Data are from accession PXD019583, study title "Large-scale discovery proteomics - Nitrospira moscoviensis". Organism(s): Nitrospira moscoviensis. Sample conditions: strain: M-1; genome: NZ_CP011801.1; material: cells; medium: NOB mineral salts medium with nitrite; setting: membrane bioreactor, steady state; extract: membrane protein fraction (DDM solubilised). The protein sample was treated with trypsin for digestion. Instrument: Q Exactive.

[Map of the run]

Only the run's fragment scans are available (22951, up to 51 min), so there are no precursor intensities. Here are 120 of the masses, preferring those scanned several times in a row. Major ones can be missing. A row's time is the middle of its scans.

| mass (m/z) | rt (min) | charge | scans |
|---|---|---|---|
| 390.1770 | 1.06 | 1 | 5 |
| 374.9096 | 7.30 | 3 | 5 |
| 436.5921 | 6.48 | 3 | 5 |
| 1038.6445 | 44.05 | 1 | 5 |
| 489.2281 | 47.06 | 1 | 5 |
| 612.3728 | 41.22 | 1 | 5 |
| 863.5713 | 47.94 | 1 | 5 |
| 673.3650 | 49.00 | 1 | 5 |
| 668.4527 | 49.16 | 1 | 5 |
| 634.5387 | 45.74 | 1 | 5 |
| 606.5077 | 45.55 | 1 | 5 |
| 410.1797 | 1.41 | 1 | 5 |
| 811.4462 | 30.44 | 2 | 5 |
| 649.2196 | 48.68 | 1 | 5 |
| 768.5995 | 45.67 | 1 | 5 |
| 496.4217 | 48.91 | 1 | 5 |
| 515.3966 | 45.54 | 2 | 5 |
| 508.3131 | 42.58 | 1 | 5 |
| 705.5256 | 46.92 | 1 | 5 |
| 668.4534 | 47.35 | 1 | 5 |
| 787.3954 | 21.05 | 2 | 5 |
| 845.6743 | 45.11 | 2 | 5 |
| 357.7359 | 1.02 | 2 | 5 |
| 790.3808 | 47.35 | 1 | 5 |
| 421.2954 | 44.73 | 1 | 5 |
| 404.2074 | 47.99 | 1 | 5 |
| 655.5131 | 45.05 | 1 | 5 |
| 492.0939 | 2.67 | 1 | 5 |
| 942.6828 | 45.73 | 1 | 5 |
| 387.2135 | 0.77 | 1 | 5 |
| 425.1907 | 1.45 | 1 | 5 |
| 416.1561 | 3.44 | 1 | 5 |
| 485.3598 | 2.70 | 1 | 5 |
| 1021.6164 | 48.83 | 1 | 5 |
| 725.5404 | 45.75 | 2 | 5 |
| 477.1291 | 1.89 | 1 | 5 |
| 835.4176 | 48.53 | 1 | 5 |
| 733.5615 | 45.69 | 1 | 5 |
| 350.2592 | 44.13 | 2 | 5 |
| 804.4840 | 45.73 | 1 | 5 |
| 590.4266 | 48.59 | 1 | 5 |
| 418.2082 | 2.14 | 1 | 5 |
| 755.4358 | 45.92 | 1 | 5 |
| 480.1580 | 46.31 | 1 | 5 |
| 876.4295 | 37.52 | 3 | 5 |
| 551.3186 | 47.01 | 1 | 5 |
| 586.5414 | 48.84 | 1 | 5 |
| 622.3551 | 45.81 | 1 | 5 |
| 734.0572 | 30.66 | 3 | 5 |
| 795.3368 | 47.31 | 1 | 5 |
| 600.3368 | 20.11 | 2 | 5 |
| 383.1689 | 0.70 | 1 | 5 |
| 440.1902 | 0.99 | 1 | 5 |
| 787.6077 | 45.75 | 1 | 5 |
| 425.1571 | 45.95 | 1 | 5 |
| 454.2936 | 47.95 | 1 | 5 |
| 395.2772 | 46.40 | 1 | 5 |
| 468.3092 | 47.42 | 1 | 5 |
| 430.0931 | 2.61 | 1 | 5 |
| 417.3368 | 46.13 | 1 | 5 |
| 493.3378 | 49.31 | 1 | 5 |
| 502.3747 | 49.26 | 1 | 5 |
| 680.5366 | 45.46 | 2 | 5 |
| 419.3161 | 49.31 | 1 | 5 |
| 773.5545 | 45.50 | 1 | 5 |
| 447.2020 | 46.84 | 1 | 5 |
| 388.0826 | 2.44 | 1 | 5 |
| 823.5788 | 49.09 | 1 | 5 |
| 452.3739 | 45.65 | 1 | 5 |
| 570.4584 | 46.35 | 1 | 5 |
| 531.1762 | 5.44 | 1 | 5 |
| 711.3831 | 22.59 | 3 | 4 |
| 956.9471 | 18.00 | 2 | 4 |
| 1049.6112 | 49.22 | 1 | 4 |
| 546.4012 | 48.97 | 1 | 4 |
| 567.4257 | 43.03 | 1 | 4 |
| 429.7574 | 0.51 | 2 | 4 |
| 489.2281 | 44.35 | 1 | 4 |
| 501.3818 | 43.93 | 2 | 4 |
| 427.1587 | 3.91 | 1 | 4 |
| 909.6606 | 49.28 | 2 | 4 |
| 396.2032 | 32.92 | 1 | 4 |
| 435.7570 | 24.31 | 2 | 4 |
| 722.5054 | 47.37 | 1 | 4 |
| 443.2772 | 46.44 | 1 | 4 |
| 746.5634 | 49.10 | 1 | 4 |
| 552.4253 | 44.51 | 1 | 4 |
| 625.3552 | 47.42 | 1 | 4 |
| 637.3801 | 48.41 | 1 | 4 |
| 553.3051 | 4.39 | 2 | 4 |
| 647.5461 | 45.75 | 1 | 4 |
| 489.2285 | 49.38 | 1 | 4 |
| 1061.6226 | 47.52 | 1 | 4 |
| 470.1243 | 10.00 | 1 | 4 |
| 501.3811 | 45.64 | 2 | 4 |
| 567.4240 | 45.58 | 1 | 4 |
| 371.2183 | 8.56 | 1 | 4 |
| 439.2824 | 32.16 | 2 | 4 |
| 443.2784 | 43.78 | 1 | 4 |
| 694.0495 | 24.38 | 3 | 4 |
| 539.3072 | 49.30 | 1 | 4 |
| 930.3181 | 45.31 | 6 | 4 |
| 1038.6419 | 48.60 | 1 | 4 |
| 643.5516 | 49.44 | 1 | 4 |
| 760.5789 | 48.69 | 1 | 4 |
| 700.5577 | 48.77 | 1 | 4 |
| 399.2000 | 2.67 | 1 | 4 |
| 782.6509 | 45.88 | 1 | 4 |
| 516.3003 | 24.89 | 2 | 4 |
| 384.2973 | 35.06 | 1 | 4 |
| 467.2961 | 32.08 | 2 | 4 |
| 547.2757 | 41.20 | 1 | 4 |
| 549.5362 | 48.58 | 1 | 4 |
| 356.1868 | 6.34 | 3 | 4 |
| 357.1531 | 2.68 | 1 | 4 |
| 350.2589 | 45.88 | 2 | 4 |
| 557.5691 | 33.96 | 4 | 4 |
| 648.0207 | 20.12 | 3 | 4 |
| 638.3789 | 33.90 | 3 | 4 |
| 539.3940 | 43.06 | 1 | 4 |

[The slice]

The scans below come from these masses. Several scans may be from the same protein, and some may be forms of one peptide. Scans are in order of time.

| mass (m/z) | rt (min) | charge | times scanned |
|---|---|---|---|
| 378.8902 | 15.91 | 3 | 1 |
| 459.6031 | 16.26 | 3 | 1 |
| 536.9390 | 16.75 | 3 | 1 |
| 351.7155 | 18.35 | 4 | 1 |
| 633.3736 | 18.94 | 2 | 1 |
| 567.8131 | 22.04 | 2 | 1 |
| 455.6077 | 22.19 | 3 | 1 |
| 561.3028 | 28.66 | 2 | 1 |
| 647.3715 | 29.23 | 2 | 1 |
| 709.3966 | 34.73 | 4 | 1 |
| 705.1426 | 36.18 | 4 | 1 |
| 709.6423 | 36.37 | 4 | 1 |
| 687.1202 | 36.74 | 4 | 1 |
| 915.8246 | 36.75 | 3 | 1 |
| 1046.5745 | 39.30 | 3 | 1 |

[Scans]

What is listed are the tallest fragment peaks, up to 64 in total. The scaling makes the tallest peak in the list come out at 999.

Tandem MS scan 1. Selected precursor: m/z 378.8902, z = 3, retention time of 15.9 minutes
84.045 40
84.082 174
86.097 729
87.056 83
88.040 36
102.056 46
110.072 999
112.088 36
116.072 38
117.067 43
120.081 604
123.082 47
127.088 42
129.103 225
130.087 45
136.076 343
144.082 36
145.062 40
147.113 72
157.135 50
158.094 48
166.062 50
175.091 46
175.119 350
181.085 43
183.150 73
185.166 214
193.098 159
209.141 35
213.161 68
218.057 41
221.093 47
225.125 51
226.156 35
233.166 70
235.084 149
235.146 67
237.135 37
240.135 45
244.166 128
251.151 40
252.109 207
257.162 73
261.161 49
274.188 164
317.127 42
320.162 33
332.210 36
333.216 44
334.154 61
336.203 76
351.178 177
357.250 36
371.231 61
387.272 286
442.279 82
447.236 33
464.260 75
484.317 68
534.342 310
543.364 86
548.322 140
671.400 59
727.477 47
Peptide call: NHVIHFLVR (very strong, 99%)
Peak identities: 86.097 (imm. L/I), 87.056 (a1), 110.072 (imm. H), 112.088 (imm. R-NH3), 120.081 (imm. F), 158.094 (y1-NH3), 175.119 (y1), 185.166 (VI-CO internal), 209.141 (HV-CO internal), 213.161 (VI internal), 233.166 (FL-CO internal), 235.084 (b2-NH3), 237.135 (HV internal), 251.151 (IH internal), 252.109 (b2), 257.162 (y2-NH3), 261.161 (FL internal), 274.188 (y2), 334.154 (b3-NH3), 336.203 (y5^2), 351.178 (b3), 387.272 (y3), 442.279 (y7^2), 447.236 (b4-NH3), 464.260 (b4), 534.342 (y4), 671.400 (y5)

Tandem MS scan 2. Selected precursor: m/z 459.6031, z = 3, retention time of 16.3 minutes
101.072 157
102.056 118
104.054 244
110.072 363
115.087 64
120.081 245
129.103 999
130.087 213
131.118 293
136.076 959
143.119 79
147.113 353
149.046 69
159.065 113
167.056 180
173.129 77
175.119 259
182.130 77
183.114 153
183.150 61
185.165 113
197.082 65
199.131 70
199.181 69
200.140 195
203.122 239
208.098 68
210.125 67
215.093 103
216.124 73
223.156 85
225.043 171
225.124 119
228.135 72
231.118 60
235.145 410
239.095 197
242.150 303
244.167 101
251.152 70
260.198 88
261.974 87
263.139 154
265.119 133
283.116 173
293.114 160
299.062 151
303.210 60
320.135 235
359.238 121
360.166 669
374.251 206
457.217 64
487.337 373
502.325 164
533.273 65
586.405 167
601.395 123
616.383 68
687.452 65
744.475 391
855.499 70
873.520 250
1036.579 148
Peptide call: IQVYEGTVIARK (very strong, 99%)
Peak identities: 101.072 (imm. Q), 102.056 (imm. E), 129.103 (y1-H2O), 130.087 (y1-NH3), 136.076 (imm. Y), 147.113 (y1), 225.124 (b2-NH3), 242.150 (b2), 303.210 (y2), 374.251 (y3), 487.337 (y4), 586.405 (y5), 687.452 (y6), 744.475 (y7), 855.499 (y8-H2O), 873.520 (y8), 1036.579 (y9)

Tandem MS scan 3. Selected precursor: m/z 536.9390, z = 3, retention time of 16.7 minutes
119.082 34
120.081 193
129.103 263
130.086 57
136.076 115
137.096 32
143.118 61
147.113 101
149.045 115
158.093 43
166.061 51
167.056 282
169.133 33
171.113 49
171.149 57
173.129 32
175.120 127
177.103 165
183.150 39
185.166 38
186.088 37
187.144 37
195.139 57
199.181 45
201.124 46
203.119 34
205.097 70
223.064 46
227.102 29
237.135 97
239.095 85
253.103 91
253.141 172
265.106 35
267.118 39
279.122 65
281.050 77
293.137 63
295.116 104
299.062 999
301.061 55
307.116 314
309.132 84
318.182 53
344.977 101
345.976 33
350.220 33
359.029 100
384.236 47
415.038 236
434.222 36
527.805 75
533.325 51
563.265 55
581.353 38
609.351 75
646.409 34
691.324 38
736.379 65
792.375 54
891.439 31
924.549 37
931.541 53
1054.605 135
Peptide call: M(+15.99)FGRPIVTQEQMR (strong, 90%)
Peak identities: 120.081 (imm. F), 158.093 (y1-NH3), 175.120 (y1), 267.118 (a2), 295.116 (b2), 434.222 (y3), 563.265 (y4), 691.324 (y5), 792.375 (y6), 891.439 (y7)

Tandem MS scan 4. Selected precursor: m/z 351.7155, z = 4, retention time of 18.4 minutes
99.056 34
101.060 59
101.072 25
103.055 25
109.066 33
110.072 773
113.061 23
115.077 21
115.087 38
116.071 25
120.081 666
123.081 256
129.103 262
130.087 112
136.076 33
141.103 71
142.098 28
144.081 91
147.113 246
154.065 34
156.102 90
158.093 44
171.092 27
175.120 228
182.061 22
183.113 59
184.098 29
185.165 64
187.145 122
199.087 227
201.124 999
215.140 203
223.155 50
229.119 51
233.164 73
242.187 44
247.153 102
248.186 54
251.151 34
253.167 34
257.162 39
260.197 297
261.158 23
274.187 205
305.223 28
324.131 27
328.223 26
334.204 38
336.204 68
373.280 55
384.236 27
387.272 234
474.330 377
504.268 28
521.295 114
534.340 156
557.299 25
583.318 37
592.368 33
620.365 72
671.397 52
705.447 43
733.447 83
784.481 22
Relative to scan 1, this peptide measures about 269.18 Da heavier. Recurring here: that scan's y1, y2, y3, y4, y5 and y5^2. Moved by the same mass: that scan's b2 to 521.295 (b4 here), b3 to 620.365 (b5 here), b4 to 733.447 (b6 here).
Peptide call: IRNHVIHFLVR (very strong, 99%)
Peak identities: 110.072 (imm. H), 120.081 (imm. F), 158.093 (y1-NH3), 175.120 (y1), 253.167 (b2-NH3), 257.162 (y2-NH3), 274.187 (y2), 336.204 (y5^2), 384.236 (b3), 387.272 (y3), 504.268 (b4-NH3), 521.295 (b4), 534.340 (y4), 592.368 (a5), 620.365 (b5), 671.397 (y5), 705.447 (a6), 733.447 (b6), 784.481 (y6)

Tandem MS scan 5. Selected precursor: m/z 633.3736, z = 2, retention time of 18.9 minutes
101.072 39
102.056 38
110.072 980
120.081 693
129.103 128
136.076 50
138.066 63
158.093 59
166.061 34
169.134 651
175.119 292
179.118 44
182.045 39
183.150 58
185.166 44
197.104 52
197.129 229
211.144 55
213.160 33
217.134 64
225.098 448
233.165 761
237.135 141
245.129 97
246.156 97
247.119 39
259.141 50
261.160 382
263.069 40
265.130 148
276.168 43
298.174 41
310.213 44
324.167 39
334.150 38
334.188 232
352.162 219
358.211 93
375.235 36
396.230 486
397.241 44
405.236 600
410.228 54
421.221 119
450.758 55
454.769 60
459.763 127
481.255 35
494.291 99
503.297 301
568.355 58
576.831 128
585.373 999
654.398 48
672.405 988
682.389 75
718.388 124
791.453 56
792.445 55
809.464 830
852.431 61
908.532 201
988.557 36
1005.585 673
Peptide call: IFPVHSPIVTR (very strong, 99%)
Peak identities: 110.072 (imm. H), 120.081 (imm. F), 158.093 (y1-NH3), 169.134 (PV-CO internal), 175.119 (y1), 183.150 (PI-CO internal), 185.166 (IV-CO internal), 197.104 (HS-CO internal), 197.129 (PV internal), 211.144 (PI internal), 213.160 (IV internal), 217.134 (FP-CO internal), 225.098 (HS internal), 233.165 (a2), 237.135 (VH internal), 245.129 (FP internal), 259.141 (y2-NH3), 261.160 (b2), 276.168 (y2), 298.174 (SPI internal), 310.213 (PIV internal), 324.167 (VHS internal), 334.188 (PVH internal), 358.211 (b3), 375.235 (y3), 396.230 (y7-H2O^2), 405.236 (y7^2), 421.221 (PVHS internal), 454.769 (y8^2), 481.255 (FPVH internal), 494.291 (y9-H2O^2), 503.297 (y9^2), 576.831 (y10^2), 585.373 (y5), 654.398 (y6-H2O), 672.405 (y6), 791.453 (y7-H2O), 792.445 (y7-NH3), 809.464 (y7), 908.532 (y8), 988.557 (y9-NH3), 1005.585 (y9)

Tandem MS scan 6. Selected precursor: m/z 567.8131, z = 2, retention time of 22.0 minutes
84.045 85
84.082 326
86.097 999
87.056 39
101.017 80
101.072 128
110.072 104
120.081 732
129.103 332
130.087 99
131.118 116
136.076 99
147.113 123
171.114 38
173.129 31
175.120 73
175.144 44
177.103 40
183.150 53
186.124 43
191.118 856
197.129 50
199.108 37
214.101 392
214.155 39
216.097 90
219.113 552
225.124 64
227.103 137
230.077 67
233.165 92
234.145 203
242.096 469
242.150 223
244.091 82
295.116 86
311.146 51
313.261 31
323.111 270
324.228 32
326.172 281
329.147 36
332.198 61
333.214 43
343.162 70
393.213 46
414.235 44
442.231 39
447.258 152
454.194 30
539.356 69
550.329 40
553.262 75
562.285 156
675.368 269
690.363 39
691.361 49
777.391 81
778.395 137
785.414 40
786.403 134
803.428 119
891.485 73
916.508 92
Peptide call: AFLQIDNVSK (very strong, 99%)
Peak identities: 84.045 (imm. Q-NH3), 84.082 (imm. K-NH3), 86.097 (imm. L/I), 87.056 (imm. N), 101.072 (imm. Q), 120.081 (imm. F), 129.103 (y1-H2O), 130.087 (y1-NH3), 147.113 (y1), 191.118 (a2), 214.155 (LQ-CO internal), 219.113 (b2), 230.077 (DN internal), 234.145 (y2), 242.150 (LQ internal), 329.147 (DNV internal), 332.198 (b3), 333.214 (y3), 343.162 (IDN internal), 393.213 (y7-H2O^2), 442.231 (IDNV internal), 447.258 (y4), 562.285 (y5), 675.368 (y6), 785.414 (y7-H2O), 786.403 (y7-NH3), 803.428 (y7), 916.508 (y8)

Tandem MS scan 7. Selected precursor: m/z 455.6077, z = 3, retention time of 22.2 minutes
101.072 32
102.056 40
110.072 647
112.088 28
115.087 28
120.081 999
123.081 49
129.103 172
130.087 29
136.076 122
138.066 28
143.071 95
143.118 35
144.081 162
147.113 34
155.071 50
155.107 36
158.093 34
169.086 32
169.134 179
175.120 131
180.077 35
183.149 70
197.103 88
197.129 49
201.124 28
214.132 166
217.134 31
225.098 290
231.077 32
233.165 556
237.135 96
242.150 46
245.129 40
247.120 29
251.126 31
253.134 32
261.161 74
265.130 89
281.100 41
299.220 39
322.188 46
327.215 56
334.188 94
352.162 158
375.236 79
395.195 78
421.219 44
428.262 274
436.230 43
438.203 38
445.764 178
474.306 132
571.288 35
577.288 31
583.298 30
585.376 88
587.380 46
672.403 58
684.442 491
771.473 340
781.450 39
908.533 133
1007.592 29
Against scan 5, this peptide measures about 99.07 Da heavier. Shared peaks include scan 5's b2. Shifted by that mass: that scan's y2 to 375.236 (y3 here), y3 to 474.306 (y4 here), y5 to 684.442 (y6 here), y6 to 771.473 (y7 here), y7 to 908.533 (y8 here).
Peptide call: IFPVHSPIVTRV (very strong, 99%)
Peak identities: 110.072 (imm. H), 112.088 (imm. R-NH3), 120.081 (imm. F), 169.134 (PV-CO internal), 197.103 (HS-CO internal), 197.129 (PV internal), 201.124 (VT internal), 217.134 (FP-CO internal), 225.098 (HS internal), 233.165 (a2), 237.135 (VH internal), 245.129 (FP internal), 261.161 (b2), 334.188 (PVH internal), 375.236 (y3), 421.219 (PVHS internal), 445.764 (y8-H2O^2), 474.306 (y4), 587.380 (y5), 684.442 (y6), 771.473 (y7), 908.533 (y8), 1007.592 (y9)

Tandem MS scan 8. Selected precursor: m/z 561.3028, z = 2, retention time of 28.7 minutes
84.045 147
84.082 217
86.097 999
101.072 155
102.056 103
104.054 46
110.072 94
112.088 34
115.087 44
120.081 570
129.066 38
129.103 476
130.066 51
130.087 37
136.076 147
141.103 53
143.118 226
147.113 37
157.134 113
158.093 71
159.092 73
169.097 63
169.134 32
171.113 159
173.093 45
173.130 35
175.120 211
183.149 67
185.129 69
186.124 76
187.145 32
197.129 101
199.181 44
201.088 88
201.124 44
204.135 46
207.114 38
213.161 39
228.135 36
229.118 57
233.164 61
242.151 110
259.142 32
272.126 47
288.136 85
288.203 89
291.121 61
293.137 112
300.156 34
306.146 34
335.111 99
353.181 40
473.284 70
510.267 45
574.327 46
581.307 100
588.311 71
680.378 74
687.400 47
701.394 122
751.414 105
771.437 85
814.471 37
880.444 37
Peptide call: GLAEAVASFTR (very strong, 99%)
Peak identities: 84.045 (imm. E-H2O), 86.097 (imm. L/I), 102.056 (imm. E), 112.088 (imm. R-NH3), 120.081 (imm. F), 143.118 (a2), 157.134 (LA-CO internal), 158.093 (y1-NH3), 171.113 (b2), 173.093 (AE-CO internal), 175.120 (y1), 185.129 (LA internal), 201.088 (AE internal), 242.151 (b3), 259.142 (y2-NH3), 272.126 (AEA internal), 288.136 (ASF-H2O internal), 300.156 (EAV internal), 306.146 (ASF internal), 353.181 (b4-H2O), 510.267 (y4), 581.307 (y5), 680.378 (y6), 751.414 (y7), 880.444 (y8)

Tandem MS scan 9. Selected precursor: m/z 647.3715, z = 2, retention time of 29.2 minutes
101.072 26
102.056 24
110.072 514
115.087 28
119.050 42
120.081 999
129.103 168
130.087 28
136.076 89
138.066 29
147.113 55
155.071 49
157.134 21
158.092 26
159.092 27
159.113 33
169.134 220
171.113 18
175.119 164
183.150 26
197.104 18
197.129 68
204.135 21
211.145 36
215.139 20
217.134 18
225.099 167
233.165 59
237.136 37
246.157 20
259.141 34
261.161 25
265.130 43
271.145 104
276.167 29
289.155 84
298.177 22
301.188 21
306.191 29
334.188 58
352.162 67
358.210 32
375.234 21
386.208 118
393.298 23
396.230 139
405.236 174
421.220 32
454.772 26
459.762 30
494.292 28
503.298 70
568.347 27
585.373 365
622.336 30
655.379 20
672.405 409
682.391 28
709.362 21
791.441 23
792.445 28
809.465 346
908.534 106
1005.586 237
Compared with scan 5, the neutral mass is about 28.00 Da heavier. Shared peaks include scan 5's y5, y6, y7, y7^2, y8, y8^2, y9 and y9^2. Moved by the same mass: scan 5's b2 to 289.155, b3 to 386.208.
Peptide call: (+27.99)-IFPVHSPIVTR (strong, 90%)
Peak identities: 110.072 (imm. H), 120.081 (imm. F), 158.092 (y1-NH3), 169.134 (PV-CO internal), 175.119 (y1), 183.150 (PI-CO internal), 197.104 (HS-CO internal), 197.129 (PV internal), 211.145 (PI internal), 225.099 (HS internal), 237.136 (VH internal), 259.141 (y2-NH3), 261.161 (a2), 271.145 (b2-H2O), 276.167 (y2), 289.155 (b2), 298.177 (SPI internal), 334.188 (PVH internal), 358.210 (a3), 375.234 (y3), 386.208 (b3), 396.230 (y7-H2O^2), 405.236 (y7^2), 421.220 (PVHS internal), 454.772 (y8^2), 494.292 (y9-H2O^2), 503.298 (y9^2), 568.347 (y5-NH3), 585.373 (y5), 622.336 (b5), 655.379 (y6-NH3), 672.405 (y6), 709.362 (b6), 792.445 (y7-NH3), 809.465 (y7), 908.534 (y8), 1005.586 (y9)

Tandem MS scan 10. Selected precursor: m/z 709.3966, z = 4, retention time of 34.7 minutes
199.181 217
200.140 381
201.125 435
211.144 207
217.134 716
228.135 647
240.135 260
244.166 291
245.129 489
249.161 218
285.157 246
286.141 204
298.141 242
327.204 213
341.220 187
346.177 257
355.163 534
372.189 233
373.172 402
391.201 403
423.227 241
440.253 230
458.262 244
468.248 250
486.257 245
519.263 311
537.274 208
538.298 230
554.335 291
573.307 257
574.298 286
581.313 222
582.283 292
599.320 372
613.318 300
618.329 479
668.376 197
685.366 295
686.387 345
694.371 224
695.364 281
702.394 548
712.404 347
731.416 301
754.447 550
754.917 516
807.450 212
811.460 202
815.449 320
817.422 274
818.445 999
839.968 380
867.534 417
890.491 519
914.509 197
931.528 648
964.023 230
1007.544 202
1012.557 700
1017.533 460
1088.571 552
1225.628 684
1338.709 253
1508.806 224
Peptide call: LSNGLNIVPFTGIGLIHASLDKGTGPSR (very strong, 99%)
Peak identities: 200.140 (LN-CO internal), 201.125 (b2), 228.135 (LN internal), 245.129 (y2-NH3), 285.157 (NGL internal), 298.141 (b3-NH3), 327.204 (NIV internal), 341.220 (LNI internal), 346.177 (PFT internal), 355.163 (b4-NH3), 372.189 (b4), 468.248 (b5-NH3), 573.307 (PFTGIG internal), 574.298 (y6), 581.313 (b6-H2O), 582.283 (b6-NH3), 599.320 (b6), 613.318 (y12^2), 685.366 (y7-NH3), 695.364 (b7-NH3), 702.394 (y7), 712.404 (b7), 754.917 (y15^2), 811.460 (b8), 817.422 (y8), 839.968 (y17^2), 890.491 (y18^2), 964.023 (y19^2), 1012.557 (y20^2), 1017.533 (y10), 1088.571 (y11), 1225.628 (y12), 1338.709 (y13), 1508.806 (y15)

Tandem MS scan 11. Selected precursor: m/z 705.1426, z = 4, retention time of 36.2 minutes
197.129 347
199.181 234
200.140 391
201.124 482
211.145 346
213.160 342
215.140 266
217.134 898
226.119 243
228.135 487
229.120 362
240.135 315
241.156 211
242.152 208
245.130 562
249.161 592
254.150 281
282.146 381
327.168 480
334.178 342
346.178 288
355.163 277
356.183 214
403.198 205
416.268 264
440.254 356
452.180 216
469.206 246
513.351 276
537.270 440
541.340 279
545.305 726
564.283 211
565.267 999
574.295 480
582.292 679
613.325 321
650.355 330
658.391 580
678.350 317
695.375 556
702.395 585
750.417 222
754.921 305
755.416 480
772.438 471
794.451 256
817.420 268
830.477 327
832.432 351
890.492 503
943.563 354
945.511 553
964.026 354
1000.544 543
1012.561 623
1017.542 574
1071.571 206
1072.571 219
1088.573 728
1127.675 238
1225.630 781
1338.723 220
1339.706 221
Peptide call: LSN(-17.03)GLNIVPFTGIGLIHASLDKGTGPSR (very weak, 35%); else LSNGLN(-17.03)IVPFTGIGLIHASLDKGTGPSR (very weak, 35%)
The site of the modification is ambiguous.
Peak identities, taking the likeliest candidate: 201.124 (b2), 228.135 (GIG internal), 327.168 (a4), 346.178 (PFT internal), 355.163 (b4), 403.198 (PFTG internal), 564.283 (b6-H2O), 565.267 (b6-NH3), 574.295 (y6), 582.292 (b6), 613.325 (y12^2), 678.350 (b7-NH3), 695.375 (b7), 702.395 (y7), 754.921 (y15^2), 755.416 (y15^2 M+1), 794.451 (b8), 817.420 (y8), 890.492 (y18^2), 964.026 (y19^2), 1012.561 (y20^2), 1017.542 (y10), 1088.573 (y11), 1225.630 (y12), 1338.723 (y13)

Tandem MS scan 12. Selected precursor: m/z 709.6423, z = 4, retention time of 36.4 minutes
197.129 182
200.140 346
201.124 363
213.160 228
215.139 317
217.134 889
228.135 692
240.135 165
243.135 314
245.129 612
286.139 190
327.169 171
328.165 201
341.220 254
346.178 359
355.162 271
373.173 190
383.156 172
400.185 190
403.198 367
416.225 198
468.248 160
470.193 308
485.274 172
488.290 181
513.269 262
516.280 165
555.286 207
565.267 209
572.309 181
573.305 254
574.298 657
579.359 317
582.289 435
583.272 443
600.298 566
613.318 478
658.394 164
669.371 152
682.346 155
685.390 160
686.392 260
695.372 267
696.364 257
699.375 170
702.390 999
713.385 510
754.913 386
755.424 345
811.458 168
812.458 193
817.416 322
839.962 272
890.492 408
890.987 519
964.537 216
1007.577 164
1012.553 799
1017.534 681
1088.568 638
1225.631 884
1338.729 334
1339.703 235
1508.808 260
Compared with scan 10, the neutral mass is about 0.98 Da heavier. Recurring here: that scan's y12, y12^2, y13, y15, y15^2, y17^2, y18^2 and y20^2. Shifted by that mass: scan 10's b4 to 373.173, b6 to 600.298, b7 to 713.385, b8 to 812.458.
Peptide call: LSN(+0.98)GLNIVPFTGIGLIHASLDKGTGPSR (moderate, 80%); else LSNGLN(+0.98)IVPFTGIGLIHASLDKGTGPSR (very weak, 15%)
The site of the modification is ambiguous.
Peak identities, taking the likeliest candidate: 197.129 (VP internal), 200.140 (LN-CO internal), 201.124 (b2), 213.160 (IV internal), 217.134 (PF-CO internal), 228.135 (LN internal), 245.129 (PF internal), 286.139 (N(+0.98)GL internal), 328.165 (PFT-H2O internal), 341.220 (LNI internal), 346.178 (PFT internal), 355.162 (b4-H2O), 373.173 (b4), 400.185 (N(+0.98)GLN internal), 403.198 (PFTG internal), 416.225 (y4), 468.248 (b5-H2O), 516.280 (PFTGI internal), 572.309 (a6), 573.305 (PFTGIG internal), 574.298 (y6), 582.289 (b6-H2O), 583.272 (b6-NH3), 600.298 (b6), 613.318 (y12^2), 685.390 (a7), 695.372 (b7-H2O), 696.364 (b7-NH3), 702.390 (y7), 713.385 (b7), 754.913 (y15^2), 811.458 (y16^2), 812.458 (b8), 817.416 (y8), 839.962 (y17^2), 890.492 (y18^2), 890.987 (y18^2 M+1), 1012.553 (y20^2), 1017.534 (y10), 1088.568 (y11), 1225.631 (y12), 1338.729 (y13), 1508.808 (y15)

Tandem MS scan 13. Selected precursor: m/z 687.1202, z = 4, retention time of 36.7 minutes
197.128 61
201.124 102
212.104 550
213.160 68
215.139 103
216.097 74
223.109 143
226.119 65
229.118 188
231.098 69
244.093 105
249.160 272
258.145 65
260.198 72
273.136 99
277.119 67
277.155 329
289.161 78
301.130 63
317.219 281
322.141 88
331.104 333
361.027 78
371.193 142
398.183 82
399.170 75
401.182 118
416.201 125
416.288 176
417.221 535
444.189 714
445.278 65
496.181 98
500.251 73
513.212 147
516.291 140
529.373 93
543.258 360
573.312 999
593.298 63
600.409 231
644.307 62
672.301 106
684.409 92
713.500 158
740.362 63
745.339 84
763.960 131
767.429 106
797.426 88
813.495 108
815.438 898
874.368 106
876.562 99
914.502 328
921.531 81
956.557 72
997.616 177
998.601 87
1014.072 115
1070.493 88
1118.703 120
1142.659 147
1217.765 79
Peptide call: SAYPNWDASQVTAHVNKYIALVGLK (strong, 90%)
Peak identities: 260.198 (y2), 317.219 (y3), 322.141 (b3), 401.182 (b4-H2O), 416.288 (y4), 529.373 (y5), 600.409 (y6), 713.500 (y7), 763.960 (y14^2), 813.495 (y15^2), 876.562 (y8), 956.557 (y18^2), 1014.072 (y19^2), 1118.703 (y10), 1217.765 (y11)

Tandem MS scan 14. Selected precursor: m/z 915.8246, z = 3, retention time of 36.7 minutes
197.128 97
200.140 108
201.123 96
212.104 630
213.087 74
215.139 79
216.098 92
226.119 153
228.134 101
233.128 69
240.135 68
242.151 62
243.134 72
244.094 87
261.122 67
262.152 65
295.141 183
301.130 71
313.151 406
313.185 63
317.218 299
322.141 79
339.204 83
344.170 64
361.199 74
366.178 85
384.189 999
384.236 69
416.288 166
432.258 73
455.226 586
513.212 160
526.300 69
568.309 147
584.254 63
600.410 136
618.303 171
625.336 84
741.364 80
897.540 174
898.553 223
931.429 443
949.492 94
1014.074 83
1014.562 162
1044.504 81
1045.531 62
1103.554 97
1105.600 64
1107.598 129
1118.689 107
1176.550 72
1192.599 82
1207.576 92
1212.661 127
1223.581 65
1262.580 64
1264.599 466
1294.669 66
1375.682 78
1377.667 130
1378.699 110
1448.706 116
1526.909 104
Same neutral mass as scan 13, in a different charge state and at about the same time. Shared peaks include scan 13's b3, y3, y4, y6, y10 and y19^2.
Peptide call: SAYPNWDASQVTAHVNKYIALVGLK (strong, 90%)
Peak identities: 317.218 (y3), 322.141 (b3), 416.288 (y4), 600.410 (y6), 1014.074 (y19^2), 1118.689 (y10), 1212.661 (y22^2), 1526.909 (y14)

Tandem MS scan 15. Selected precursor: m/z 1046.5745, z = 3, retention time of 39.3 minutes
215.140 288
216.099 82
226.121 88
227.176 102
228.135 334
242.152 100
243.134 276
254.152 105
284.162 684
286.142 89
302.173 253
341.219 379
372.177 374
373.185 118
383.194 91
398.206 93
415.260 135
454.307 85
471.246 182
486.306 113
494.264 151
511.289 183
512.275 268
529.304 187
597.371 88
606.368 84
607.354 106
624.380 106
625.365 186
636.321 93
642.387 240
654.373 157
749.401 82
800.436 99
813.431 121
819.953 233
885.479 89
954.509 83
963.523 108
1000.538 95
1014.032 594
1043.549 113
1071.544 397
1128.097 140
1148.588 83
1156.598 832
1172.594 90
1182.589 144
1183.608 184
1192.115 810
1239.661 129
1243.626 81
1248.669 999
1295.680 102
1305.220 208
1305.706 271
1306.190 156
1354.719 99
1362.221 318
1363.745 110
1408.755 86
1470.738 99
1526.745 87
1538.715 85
Peptide call: STLLNIIAGLDTASEGGVLLGGREVSGPGLDR (strong, 90%)
Peak identities: 215.140 (TL internal), 227.176 (LL internal), 228.135 (LN internal), 242.152 (IAG internal), 284.162 (b3-H2O), 286.142 (GLD internal), 302.173 (b3), 341.219 (LLN internal), 383.194 (PGLD internal), 415.260 (b4), 454.307 (LLNI internal), 511.289 (b5-H2O), 512.275 (b5-NH3), 529.304 (b5), 624.380 (b6-H2O), 625.365 (b6-NH3), 642.387 (b6), 800.436 (y8), 819.953 (y17^2), 954.509 (y20-H2O^2), 963.523 (y20^2), 1014.032 (y21^2), 1071.544 (y22^2), 1128.097 (y23^2), 1156.598 (y24^2), 1182.589 (y12-NH3), 1183.608 (y25-NH3^2), 1192.115 (y25^2), 1239.661 (y26-H2O^2), 1248.669 (y26^2), 1295.680 (y13-NH3), 1305.220 (y27^2), 1362.221 (y28^2), 1408.755 (y14-NH3)

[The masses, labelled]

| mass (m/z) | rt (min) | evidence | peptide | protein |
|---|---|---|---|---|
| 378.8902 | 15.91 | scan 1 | NHVIHFLVR | ABC transporter, ATP-binding protein NrtD (A0A0K2G9Q5) |
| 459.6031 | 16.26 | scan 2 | IQVYEGTVIARK | rplS |
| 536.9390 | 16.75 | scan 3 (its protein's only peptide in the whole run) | M(+15.99)FGRPIVTQEQMR | hpt (rests on one peptide) |
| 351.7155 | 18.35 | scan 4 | IRNHVIHFLVR | ABC transporter, ATP-binding protein NrtD (A0A0K2G9Q5) |
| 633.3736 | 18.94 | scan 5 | IFPVHSPIVTR | rplS |
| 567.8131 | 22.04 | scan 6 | AFLQIDNVSK | ABC transporter, ATP-binding protein NrtD (A0A0K2G9Q5) |
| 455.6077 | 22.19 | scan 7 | IFPVHSPIVTRV | rplS |
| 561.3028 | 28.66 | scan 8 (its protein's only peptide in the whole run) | GLAEAVASFTR | Uncharacterized protein (A0A0K2GKP8) (rests on one peptide) |
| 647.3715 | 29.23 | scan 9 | (+27.99)-IFPVHSPIVTR | rplS |
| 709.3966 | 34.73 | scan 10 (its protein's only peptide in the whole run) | LSNGLNIVPFTGIGLIHASLDKGTGPSR | Outer membrane protein beta-barrel domain-containing protein (A0A0K2G7H8) (rests on one peptide) |
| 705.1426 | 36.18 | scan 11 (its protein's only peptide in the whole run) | LSN(-17.03)GLNIVPFTGIGLIHASLDKGTGPSR (only a guess) | Outer membrane protein beta-barrel domain-containing protein (A0A0K2G7H8), if the peptide is right (rests on one peptide) |
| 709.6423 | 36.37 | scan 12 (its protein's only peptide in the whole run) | LSN(+0.98)GLNIVPFTGIGLIHASLDKGTGPSR (site uncertain) | Outer membrane protein beta-barrel domain-containing protein (A0A0K2G7H8) (rests on one peptide) |
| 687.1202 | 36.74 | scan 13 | SAYPNWDASQVTAHVNKYIALVGLK | ABC transporter, ATP-binding protein NrtD (A0A0K2G9Q5) |
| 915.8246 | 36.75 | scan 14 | SAYPNWDASQVTAHVNKYIALVGLK | ABC transporter, ATP-binding protein NrtD (A0A0K2G9Q5) |
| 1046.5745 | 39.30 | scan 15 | STLLNIIAGLDTASEGGVLLGGREVSGPGLDR | ABC transporter, ATP-binding protein NrtD (A0A0K2G9Q5) |

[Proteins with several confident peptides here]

- Scans 1, 4, 6, 13, 14 and 15: 5 peptides of ABC transporter, ATP-binding protein NrtD (NITMOv2_1273, A0A0K2G9Q5). These scans cover residues 2-11, 49-80, 105-129 and 246-256 of its 280 residues.
- Scans 2, 5, 7 and 9: 3 peptides of Large ribosomal subunit protein bL19 (rplS, A0A0K2GG95). These scans cover residues 39-50 and 72-83 of its 134 residues.